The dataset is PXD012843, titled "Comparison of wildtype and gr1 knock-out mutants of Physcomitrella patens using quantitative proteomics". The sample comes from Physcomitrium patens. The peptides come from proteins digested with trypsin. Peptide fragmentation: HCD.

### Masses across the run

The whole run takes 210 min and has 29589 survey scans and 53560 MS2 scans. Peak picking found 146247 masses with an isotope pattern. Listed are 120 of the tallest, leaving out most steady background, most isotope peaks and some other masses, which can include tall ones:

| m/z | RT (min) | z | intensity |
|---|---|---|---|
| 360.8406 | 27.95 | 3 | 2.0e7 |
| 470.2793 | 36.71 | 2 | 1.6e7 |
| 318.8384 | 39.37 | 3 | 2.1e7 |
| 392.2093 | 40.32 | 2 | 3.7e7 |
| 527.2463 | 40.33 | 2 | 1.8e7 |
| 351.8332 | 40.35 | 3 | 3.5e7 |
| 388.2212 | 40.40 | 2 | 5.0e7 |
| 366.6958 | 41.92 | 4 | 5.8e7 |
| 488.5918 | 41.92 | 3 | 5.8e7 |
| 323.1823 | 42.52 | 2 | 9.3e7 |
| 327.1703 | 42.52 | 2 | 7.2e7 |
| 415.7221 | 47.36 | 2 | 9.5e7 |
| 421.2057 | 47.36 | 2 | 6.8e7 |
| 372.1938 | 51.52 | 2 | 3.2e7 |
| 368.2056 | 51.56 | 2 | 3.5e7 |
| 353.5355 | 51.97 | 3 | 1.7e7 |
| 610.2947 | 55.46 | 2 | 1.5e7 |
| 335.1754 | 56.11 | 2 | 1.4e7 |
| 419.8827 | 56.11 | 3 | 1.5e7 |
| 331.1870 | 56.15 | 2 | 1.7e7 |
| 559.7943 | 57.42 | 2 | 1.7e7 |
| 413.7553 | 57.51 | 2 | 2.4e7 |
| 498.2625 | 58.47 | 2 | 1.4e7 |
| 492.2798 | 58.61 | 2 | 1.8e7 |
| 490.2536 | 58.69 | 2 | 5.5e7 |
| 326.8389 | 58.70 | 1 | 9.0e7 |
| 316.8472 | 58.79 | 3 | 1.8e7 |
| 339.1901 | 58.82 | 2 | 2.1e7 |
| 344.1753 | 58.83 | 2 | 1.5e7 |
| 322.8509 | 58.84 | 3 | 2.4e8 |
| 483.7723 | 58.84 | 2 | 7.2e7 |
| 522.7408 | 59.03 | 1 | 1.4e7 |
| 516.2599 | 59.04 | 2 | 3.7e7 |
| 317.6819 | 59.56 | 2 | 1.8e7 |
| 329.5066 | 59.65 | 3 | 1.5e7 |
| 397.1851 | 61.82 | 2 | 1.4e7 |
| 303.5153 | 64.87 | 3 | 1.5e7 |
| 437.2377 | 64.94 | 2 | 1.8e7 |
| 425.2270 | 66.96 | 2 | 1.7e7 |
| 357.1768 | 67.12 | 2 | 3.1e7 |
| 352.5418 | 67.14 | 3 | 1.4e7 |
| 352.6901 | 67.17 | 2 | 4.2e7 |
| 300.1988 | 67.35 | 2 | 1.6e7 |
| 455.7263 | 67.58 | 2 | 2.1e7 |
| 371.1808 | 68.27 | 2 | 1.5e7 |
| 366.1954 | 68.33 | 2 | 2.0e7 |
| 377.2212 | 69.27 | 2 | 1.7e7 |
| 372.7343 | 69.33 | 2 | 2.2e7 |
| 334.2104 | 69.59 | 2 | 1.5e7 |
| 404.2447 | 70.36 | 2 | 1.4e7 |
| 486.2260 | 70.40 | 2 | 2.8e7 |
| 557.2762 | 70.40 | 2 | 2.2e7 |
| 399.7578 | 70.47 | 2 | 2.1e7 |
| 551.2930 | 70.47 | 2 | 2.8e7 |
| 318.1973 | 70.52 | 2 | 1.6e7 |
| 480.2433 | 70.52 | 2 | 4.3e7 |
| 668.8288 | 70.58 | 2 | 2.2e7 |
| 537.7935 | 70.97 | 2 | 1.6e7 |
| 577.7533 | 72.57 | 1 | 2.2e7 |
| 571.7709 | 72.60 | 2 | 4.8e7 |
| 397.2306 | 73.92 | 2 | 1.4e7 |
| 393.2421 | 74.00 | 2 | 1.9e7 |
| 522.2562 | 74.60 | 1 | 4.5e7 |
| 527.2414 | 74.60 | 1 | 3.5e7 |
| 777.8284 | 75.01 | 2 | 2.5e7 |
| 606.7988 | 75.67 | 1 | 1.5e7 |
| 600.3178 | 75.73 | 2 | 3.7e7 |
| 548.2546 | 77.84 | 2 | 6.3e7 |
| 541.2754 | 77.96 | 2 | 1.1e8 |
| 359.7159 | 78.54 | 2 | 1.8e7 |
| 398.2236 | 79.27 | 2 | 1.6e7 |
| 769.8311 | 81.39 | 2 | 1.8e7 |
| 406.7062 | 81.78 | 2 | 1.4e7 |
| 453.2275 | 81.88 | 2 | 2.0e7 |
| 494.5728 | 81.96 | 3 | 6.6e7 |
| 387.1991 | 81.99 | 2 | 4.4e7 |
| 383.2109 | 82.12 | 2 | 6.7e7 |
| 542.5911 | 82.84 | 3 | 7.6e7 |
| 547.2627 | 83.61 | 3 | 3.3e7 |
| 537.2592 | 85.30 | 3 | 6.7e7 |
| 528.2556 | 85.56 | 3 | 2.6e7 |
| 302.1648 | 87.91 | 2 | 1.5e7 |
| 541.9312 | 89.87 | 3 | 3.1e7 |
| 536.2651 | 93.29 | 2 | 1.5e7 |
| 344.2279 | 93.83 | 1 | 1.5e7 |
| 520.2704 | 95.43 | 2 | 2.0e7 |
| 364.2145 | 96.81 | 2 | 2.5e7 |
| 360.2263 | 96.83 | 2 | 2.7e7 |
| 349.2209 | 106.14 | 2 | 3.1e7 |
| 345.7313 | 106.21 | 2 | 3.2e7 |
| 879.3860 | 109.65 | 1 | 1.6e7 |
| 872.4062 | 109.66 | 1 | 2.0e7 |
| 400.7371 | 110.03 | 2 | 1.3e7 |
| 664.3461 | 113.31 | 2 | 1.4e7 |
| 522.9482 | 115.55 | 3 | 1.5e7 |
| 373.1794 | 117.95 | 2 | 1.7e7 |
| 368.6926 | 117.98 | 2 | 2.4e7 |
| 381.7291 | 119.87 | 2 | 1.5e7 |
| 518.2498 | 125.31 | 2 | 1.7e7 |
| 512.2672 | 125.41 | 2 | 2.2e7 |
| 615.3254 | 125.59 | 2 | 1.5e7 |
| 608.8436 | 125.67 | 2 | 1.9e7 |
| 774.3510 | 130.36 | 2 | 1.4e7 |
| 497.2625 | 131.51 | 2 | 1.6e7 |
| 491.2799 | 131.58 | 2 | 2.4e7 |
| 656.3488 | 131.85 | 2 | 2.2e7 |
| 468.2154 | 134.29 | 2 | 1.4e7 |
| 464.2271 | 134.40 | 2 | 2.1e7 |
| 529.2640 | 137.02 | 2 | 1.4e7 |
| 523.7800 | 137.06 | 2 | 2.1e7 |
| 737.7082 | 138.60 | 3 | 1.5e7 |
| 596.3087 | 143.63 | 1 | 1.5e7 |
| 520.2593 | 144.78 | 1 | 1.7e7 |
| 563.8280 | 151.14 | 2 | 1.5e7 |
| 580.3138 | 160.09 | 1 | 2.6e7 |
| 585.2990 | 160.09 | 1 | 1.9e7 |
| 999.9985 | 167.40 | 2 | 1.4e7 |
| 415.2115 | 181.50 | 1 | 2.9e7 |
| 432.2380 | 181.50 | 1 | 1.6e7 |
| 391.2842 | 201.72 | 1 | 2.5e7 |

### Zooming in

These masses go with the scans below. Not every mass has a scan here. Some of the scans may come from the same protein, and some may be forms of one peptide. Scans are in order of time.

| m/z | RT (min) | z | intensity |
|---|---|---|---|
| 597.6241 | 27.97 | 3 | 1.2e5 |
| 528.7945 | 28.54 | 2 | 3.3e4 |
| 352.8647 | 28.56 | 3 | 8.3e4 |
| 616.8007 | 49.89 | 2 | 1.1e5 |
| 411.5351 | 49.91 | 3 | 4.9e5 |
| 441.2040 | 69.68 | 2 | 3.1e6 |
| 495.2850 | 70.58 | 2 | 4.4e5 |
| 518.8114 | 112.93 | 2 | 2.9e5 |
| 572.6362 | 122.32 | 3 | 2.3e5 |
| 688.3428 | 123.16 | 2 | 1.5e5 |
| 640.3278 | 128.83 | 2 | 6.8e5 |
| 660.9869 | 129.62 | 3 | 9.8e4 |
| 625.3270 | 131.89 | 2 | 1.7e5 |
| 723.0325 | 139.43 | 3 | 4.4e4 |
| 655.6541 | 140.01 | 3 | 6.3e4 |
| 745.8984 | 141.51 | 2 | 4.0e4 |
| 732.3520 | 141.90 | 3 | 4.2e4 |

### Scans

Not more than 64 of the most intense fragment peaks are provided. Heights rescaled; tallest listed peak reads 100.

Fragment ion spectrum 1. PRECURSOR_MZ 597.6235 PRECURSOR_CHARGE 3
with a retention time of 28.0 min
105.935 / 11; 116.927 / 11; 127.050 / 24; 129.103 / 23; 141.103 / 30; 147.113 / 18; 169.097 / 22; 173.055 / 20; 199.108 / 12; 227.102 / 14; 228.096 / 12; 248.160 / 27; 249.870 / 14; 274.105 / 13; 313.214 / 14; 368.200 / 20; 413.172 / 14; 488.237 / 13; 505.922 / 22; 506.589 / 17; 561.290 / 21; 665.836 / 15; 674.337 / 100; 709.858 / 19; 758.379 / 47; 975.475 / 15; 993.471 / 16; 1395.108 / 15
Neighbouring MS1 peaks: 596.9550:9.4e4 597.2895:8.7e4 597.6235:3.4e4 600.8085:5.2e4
Peak labels: 674.337 (y11^2); 758.379 (y13^2); 141.103 (PA-CO internal); 248.160 (y2); 129.103 (y1-H2O); 169.097 (PA internal); 505.922 (y13^3); 561.290 (y9^2); 173.055 (b2); 368.200 (y6^2); 709.858 (y12^2); 147.113 (y1); 993.471 (y8); 975.475 (y8-H2O); 227.102 (PE internal); 488.237 (y4-H2O); 274.105 (b3); 199.108 (TP internal)
Sequences that fit:
- GDTPAPEKEETKEETK with an M+2 precursor [0.99]
Protein: Uncharacterized protein (LOC112291350, A0A2K1JH71)

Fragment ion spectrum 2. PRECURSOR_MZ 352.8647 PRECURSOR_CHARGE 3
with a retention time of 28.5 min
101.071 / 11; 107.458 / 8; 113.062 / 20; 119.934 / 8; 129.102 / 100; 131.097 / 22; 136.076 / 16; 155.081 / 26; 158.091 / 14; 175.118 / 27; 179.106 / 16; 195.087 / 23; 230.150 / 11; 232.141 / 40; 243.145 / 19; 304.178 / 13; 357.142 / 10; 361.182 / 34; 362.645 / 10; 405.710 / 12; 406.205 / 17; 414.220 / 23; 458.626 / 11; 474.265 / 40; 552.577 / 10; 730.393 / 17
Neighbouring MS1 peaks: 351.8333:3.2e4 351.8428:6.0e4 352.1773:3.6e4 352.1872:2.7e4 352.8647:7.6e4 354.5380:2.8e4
Peak labels: 474.265 (y4); 232.141 (y2); 361.182 (y3); 175.118 (y1); 414.220 (y8^2); 730.393 (y7); 158.091 (y1-NH3); 405.710 (y8-NH3^2); 101.071 (imm. Q); 230.150 (b2)
Sequences that fit:
- TKPGAQLEGR [0.99]
Protein: a variant or close relative of Uncharacterized protein (LOC112291350, A0A2K1JH71)

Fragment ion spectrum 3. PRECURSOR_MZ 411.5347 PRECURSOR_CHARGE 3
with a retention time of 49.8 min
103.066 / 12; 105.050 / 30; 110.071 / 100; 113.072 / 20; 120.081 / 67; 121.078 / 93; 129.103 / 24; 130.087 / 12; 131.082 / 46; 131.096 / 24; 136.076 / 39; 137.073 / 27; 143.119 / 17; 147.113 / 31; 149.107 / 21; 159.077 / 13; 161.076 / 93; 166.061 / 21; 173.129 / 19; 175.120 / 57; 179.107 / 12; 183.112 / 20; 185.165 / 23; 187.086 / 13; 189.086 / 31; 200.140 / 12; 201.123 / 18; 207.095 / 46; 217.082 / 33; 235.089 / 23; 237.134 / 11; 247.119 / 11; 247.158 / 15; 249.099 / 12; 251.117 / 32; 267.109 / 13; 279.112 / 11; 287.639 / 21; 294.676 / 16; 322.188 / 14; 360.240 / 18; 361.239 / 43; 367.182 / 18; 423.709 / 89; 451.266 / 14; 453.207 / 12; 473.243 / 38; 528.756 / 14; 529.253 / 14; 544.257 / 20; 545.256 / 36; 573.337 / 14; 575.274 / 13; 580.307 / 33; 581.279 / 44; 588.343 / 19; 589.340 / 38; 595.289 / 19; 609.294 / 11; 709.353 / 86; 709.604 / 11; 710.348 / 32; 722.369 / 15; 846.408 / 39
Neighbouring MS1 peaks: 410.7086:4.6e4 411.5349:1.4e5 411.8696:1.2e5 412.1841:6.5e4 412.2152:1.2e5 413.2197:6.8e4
Peak labels: 110.071 (imm. H); 423.709 (y6^2); 709.353 (y5); 175.120 (y1); 131.082 (a2); 581.279 (y9^2); 846.408 (y6); 136.076 (imm. Y); 473.243 (y7^2); 580.307 (y4); 529.253 (y8-NH3^2); 451.266 (y3); 528.756 (y8-H2O^2); 159.077 (b2); 453.207 (SEVH internal)
Sequences that fit:
- ASEVHEEIYR [0.99]
Protein: Uncharacterized protein (LOC112291350, A0A2K1JH71)

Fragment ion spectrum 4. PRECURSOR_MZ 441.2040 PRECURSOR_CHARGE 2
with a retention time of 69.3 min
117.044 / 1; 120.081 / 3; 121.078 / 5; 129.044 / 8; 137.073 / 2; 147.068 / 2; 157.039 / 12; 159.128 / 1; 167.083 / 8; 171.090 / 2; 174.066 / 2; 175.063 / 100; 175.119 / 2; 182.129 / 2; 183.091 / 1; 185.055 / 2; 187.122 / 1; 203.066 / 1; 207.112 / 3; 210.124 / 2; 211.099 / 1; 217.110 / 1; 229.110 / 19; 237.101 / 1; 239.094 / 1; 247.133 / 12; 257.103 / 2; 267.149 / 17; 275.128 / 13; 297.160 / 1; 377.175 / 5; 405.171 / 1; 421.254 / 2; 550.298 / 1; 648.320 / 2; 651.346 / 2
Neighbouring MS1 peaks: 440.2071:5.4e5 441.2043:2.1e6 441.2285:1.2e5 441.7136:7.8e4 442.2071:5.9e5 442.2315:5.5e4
Peak labels: 120.081 (imm. F); 421.254 (y3); 175.119 (y1); 651.346 (y5); 550.298 (y4); 203.066 (a2)
Sequences that fit:
- DDTEFVR [0.90]
Protein: Uncharacterized protein (LOC112291350, A0A2K1JH71)

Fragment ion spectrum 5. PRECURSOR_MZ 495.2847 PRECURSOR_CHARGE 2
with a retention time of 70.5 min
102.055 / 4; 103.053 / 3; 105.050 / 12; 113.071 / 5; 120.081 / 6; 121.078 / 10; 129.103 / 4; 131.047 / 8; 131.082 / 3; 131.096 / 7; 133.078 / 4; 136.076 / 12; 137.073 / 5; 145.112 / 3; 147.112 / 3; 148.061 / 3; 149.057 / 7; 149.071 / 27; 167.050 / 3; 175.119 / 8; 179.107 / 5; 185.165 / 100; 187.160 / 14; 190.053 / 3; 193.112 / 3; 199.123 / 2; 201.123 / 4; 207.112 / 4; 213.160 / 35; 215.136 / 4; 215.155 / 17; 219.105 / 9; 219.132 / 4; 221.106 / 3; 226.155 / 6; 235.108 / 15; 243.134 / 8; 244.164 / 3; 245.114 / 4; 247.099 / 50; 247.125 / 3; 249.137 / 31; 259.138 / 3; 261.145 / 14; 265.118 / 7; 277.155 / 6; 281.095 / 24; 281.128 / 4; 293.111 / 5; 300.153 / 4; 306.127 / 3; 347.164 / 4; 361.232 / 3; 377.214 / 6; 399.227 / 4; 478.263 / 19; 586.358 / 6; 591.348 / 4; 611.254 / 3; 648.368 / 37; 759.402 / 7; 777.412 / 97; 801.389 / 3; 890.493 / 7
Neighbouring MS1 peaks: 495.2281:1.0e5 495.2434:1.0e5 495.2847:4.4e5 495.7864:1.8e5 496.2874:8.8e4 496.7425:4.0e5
Peak labels: 185.165 (a2); 777.412 (y7); 648.368 (y6); 213.160 (b2); 478.263 (y4); 175.119 (y1); 243.134 (IE internal); 759.402 (y7-H2O); 890.493 (y8); 377.214 (y3); 399.227 (b4); 300.153 (IEG internal); 102.055 (imm. E); 591.348 (y5); 259.138 (y2-NH3)
Sequences that fit:
- VIEGITTTR [0.99]
Protein: Uncharacterized protein (LOC112291350, A0A2K1JH71)

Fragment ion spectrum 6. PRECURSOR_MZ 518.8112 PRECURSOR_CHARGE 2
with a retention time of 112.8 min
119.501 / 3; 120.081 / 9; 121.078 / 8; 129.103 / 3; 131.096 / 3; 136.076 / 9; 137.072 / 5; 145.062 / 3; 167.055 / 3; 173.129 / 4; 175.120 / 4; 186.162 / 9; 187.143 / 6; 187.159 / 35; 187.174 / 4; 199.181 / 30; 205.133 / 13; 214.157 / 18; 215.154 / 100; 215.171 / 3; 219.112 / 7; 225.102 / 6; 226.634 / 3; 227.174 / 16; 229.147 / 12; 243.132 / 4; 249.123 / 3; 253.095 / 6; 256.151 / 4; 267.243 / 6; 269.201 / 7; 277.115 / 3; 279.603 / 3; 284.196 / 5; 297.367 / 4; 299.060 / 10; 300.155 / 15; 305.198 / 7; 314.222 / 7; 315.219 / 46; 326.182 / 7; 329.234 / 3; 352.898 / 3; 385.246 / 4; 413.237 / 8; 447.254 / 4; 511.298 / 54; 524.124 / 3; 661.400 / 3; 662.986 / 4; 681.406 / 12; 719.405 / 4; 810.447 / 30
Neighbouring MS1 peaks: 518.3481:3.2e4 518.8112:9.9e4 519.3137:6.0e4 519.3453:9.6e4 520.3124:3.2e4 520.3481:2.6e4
Peak labels: 511.298 (y5); 810.447 (y8); 199.181 (a2); 227.174 (b2); 300.155 (LEG internal); 681.406 (y7); 413.237 (b4); 326.182 (y3-NH3); 175.120 (y1); 256.151 (y5^2); 385.246 (a4)
Sequences that fit:
- ILEGLPAPAR [0.98]
Protein: Uncharacterized protein (LOC112291350, A0A2K1JH71)

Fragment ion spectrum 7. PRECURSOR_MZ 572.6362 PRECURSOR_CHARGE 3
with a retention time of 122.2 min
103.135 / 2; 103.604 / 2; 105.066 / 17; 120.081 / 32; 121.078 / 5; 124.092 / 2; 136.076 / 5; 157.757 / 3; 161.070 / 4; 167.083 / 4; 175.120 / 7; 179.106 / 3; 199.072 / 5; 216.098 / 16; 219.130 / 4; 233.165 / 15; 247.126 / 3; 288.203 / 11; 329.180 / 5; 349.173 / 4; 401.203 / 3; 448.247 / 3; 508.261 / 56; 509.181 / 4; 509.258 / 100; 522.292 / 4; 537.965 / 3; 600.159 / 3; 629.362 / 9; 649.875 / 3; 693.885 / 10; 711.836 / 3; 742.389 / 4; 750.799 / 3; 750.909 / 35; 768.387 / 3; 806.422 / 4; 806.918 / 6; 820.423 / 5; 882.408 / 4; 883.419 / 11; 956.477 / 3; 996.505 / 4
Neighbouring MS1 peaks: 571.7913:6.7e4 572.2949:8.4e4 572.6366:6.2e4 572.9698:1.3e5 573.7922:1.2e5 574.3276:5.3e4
Peak labels: 750.909 (y12^2); 216.098 (b2); 288.203 (y2); 693.885 (y11^2); 629.362 (y10^2); 175.120 (y1); 806.918 (y13-NH3^2+i); 199.072 (b2-NH3); 806.422 (y13-NH3^2); 742.389 (y12-NH3^2); 522.292 (y8^2); 768.387 (b7-H2O)
Sequences that fit:
- SQNEITIRDELELR [0.90]
Protein: Uncharacterized protein (LOC112291350, A0A2K1JH71)

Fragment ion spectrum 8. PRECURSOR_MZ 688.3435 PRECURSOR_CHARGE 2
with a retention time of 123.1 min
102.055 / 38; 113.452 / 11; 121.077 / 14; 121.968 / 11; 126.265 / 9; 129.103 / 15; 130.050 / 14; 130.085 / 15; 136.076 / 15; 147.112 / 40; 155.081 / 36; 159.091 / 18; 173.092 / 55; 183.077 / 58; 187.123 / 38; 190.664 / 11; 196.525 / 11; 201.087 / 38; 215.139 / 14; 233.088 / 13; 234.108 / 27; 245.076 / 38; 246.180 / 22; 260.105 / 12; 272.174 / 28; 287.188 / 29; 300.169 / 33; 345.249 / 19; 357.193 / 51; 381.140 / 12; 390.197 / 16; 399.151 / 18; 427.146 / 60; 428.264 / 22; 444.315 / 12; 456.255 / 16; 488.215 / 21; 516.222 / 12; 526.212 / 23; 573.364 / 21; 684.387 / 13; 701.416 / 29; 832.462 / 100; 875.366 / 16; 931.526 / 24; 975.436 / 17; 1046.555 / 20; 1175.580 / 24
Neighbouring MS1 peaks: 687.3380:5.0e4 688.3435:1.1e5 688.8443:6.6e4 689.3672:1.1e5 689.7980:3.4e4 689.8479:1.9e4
Peak labels: 832.462 (y7); 427.146 (b4-H2O); 183.077 (b2-H2O); 173.092 (a2); 147.112 (y1); 201.087 (b2); 102.055 (a1); 245.076 (ED internal); 701.416 (y6); 1175.580 (y10); 931.526 (y8); 526.212 (b5-H2O); 246.180 (y2); 573.364 (y5); 488.215 (VMQE internal); 1046.555 (y9); 345.249 (y3); 130.085 (y1-NH3); 129.103 (y1-H2O); 684.387 (y6-NH3); 260.105 (MQ internal); 444.315 (y4)
Sequences that fit:
- EAEDVMQEVVVK [0.99]
Protein: Uncharacterized protein (LOC112291350, A0A2K1JH71)

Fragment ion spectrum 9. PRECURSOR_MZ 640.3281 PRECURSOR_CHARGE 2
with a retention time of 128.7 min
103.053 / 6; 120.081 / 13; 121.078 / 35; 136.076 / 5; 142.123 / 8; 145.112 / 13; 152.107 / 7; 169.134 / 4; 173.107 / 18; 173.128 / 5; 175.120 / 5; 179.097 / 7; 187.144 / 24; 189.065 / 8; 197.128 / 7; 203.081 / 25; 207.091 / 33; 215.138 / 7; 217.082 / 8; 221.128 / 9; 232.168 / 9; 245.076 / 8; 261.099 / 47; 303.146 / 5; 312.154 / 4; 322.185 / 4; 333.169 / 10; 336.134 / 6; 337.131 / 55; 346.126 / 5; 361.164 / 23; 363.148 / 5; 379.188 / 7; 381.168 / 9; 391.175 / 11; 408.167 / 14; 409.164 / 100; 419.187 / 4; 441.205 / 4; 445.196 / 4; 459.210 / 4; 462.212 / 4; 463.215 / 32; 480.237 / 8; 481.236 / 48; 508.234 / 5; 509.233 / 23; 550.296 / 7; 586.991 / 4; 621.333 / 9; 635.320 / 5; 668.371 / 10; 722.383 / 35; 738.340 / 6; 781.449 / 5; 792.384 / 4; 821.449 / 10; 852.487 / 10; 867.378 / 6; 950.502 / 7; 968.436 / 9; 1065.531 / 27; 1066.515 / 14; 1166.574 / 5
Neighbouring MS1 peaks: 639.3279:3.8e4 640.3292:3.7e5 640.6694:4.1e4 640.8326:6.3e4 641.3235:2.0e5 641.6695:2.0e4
Peak labels: 722.383 (y6); 1065.531 (y9); 187.144 (a2); 120.081 (imm. F); 821.449 (y7); 621.333 (y5); 197.128 (b2-H2O); 950.502 (y8); 550.296 (y4); 215.138 (b2); 175.120 (y1); 1166.574 (y10); 322.185 (y2); 312.154 (b3-H2O); 441.205 (b4-H2O); 459.210 (b4)
Sequences that fit:
- LTDEVTAEVFR [0.99]
Protein: Uncharacterized protein (LOC112291350, A0A2K1JH71)

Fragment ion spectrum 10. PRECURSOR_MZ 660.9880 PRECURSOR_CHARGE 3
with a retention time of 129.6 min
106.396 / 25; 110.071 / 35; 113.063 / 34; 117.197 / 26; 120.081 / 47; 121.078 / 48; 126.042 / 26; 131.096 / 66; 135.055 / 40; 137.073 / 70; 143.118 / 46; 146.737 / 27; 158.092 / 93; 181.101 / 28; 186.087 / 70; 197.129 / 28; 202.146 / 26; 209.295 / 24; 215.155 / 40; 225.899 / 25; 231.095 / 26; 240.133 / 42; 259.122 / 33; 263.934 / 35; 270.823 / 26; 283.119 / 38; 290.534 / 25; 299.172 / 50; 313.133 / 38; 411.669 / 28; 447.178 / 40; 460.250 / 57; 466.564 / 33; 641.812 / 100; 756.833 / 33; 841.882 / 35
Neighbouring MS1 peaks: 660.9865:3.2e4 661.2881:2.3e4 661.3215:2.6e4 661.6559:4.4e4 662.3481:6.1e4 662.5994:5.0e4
Peak labels: 641.812 (y12^2); 158.092 (a2); 186.087 (b2); 460.250 (y4); 299.172 (b3); 841.882 (y16^2); 110.071 (imm. H); 756.833 (y14^2)
Sequences that fit:
- NALGLDDPDAAAM(ox)HIEVGR [0.90]
Protein: Uncharacterized protein (LOC112291350, A0A2K1JH71)

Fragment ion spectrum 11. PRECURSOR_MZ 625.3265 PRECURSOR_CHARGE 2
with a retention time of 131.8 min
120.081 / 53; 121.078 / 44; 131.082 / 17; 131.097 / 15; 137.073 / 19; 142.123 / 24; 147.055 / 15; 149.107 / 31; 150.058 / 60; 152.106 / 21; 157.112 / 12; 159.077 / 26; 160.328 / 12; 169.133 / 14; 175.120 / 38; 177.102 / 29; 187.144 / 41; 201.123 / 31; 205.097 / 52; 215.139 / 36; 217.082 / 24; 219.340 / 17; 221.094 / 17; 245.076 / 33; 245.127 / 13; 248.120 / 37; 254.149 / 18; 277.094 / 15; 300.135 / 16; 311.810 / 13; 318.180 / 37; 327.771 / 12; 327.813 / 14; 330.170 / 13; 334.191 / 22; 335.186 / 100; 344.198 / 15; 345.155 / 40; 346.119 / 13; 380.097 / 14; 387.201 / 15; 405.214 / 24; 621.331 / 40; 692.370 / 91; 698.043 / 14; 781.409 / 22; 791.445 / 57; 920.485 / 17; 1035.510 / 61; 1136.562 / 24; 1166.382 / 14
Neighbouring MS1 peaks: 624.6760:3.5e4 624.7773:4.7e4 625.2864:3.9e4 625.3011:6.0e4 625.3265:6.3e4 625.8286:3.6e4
Peak labels: 692.370 (y6); 1035.510 (y9); 791.445 (y7); 120.081 (imm. F); 187.144 (a2); 621.331 (y5); 175.120 (y1); 215.139 (b2); 1136.562 (y10); 920.485 (y8); 330.170 (b3)
Sequences that fit:
- LTDEVAAEVFR [0.99]
Protein: a variant or close relative of Uncharacterized protein (LOC112291350, A0A2K1JH71)

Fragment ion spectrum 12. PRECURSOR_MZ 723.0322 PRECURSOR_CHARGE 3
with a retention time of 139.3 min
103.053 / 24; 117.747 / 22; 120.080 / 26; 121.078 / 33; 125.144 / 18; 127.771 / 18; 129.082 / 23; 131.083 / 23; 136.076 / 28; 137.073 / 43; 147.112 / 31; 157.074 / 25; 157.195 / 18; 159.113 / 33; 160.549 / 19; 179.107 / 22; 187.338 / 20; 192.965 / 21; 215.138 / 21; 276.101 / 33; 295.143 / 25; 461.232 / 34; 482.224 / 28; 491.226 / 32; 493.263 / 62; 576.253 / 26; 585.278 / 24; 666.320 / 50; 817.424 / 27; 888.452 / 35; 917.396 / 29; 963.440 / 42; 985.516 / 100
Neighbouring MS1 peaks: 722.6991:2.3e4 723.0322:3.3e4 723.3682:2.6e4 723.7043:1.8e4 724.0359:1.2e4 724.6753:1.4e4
Peak labels: 985.516 (y9); 493.263 (y9^2); 666.320 (b6); 963.440 (b9-H2O); 888.452 (y8); 491.226 (b9^2); 147.112 (y1); 482.224 (b9-H2O^2); 817.424 (y7)
Sequences that fit:
- LVNHSDPMSVTPAEIDELAK with an M+1 precursor [0.90]
Protein: Uncharacterized protein (LOC112291350, A0A2K1JH71)

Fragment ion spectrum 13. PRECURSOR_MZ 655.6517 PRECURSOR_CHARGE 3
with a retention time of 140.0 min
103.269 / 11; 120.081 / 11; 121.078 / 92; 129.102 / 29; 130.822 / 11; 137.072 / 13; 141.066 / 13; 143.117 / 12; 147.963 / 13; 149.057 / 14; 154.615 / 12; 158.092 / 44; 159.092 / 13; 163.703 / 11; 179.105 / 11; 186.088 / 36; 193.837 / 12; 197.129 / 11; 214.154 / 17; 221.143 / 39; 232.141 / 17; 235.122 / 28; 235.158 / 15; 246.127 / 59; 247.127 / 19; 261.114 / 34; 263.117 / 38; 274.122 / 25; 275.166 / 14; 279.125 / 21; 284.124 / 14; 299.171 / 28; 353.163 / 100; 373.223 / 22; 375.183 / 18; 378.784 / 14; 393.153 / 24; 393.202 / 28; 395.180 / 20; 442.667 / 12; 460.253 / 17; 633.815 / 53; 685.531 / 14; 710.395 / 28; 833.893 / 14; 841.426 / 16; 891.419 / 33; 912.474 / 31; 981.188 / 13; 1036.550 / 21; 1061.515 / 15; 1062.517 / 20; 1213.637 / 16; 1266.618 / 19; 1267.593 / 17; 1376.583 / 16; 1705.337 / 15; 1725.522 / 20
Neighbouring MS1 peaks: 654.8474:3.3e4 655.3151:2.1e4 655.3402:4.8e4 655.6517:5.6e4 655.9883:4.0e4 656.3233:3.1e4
Against scan 10, this peptide measures about 16.01 Da lighter. Recurring here: that scan's b2, b3 and y4. Shifted by that mass, divided by the ion's charge: scan 10's y12^2 to 633.815, y16^2 to 833.893.
Peak labels: 633.815 (y12^2); 158.092 (a2); 186.088 (b2); 912.474 (y8); 299.171 (b3); 710.395 (y6); 274.122 (AAM internal); 1036.550 (y10-H2O); 1266.618 (y12); 460.253 (y4); 232.141 (y2); 841.426 (y7); 833.893 (y16^2); 284.124 (PDA internal)
Sequences that fit:
- NALGLDDPDAAAMHIEVGR [0.90]
Protein: Uncharacterized protein (LOC112291350, A0A2K1JH71)

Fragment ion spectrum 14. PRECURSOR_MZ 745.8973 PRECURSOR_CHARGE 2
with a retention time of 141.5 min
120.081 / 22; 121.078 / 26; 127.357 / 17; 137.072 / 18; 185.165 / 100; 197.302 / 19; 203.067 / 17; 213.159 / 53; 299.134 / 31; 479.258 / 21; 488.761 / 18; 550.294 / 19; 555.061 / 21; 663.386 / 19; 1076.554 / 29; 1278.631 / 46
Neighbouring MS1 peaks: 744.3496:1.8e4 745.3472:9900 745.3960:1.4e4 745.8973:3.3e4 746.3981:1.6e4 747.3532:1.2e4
Peak labels: 185.165 (a2); 213.159 (b2); 1278.631 (y12); 1076.554 (y10); 120.081 (imm. F); 479.258 (y4); 663.386 (y6); 550.294 (y5); 203.067 (SD internal)
Sequences that fit:
- IVSDLDNALAFNAK [0.90]
Protein: Uncharacterized protein (LOC112291350, A0A2K1JH71)

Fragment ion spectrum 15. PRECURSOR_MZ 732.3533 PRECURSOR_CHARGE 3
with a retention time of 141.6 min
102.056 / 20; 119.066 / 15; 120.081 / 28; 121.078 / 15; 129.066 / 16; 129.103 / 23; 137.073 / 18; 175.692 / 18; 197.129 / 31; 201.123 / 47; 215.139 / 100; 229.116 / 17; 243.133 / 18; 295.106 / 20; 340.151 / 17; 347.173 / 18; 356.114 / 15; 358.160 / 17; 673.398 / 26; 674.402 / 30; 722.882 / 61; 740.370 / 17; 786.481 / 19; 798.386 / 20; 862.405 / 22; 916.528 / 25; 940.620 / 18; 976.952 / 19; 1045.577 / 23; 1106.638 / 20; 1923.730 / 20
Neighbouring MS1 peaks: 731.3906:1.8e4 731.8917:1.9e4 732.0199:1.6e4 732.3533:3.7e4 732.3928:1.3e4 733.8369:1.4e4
Peak labels: 215.139 (a2); 120.081 (imm. F); 129.103 (y1-H2O); 862.405 (y14^2); 1106.638 (y9); 102.056 (a1); 243.133 (b2); 740.370 (y12^2); 358.160 (b3); 340.151 (b3-H2O)
Sequences that fit:
- EIDLEDEEDFENIQSLKK with an M+1 precursor [0.90]
Protein: Uncharacterized protein (LOC112291350, A0A2K1JH71)

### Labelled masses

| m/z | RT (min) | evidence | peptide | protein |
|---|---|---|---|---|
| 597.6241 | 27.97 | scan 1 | GDTPAPEKEETKEETK with an M+2 precursor | Uncharacterized protein (A0A2K1JH71) |
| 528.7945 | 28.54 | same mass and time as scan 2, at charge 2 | TKPGAQLEGR | a variant or close relative of Uncharacterized protein (A0A2K1JH71) |
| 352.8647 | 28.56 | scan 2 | TKPGAQLEGR | a variant or close relative of Uncharacterized protein (A0A2K1JH71) |
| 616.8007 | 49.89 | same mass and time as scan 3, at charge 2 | ASEVHEEIYR | Uncharacterized protein (A0A2K1JH71) |
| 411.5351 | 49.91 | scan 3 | ASEVHEEIYR | Uncharacterized protein (A0A2K1JH71) |
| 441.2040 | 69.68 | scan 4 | DDTEFVR | Uncharacterized protein (A0A2K1JH71) |
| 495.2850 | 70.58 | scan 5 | VIEGITTTR | Uncharacterized protein (A0A2K1JH71) |
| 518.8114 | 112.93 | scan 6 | ILEGLPAPAR | Uncharacterized protein (A0A2K1JH71) |
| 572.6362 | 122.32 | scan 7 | SQNEITIRDELELR | Uncharacterized protein (A0A2K1JH71) |
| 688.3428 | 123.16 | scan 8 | EAEDVMQEVVVK | Uncharacterized protein (A0A2K1JH71) |
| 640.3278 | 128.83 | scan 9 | LTDEVTAEVFR | Uncharacterized protein (A0A2K1JH71) |
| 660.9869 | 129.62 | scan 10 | NALGLDDPDAAAM(ox)HIEVGR | Uncharacterized protein (A0A2K1JH71) |
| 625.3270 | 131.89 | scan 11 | LTDEVAAEVFR | a variant or close relative of Uncharacterized protein (A0A2K1JH71) |
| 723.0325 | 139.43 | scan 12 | LVNHSDPMSVTPAEIDELAK with an M+1 precursor | Uncharacterized protein (A0A2K1JH71) |
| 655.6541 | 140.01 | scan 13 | NALGLDDPDAAAMHIEVGR | Uncharacterized protein (A0A2K1JH71) |
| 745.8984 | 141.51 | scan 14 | IVSDLDNALAFNAK | Uncharacterized protein (A0A2K1JH71) |
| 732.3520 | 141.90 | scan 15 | EIDLEDEEDFENIQSLKK with an M+1 precursor | Uncharacterized protein (A0A2K1JH71) |

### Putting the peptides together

- Scans 1, 2, 3, 4, 5, 6, 7, 8, 9, 10, 11, 12, 13, 14 and 15: 14 peptides of Uncharacterized protein (LOC112291350, A0A2K1JH71) or of its close relatives.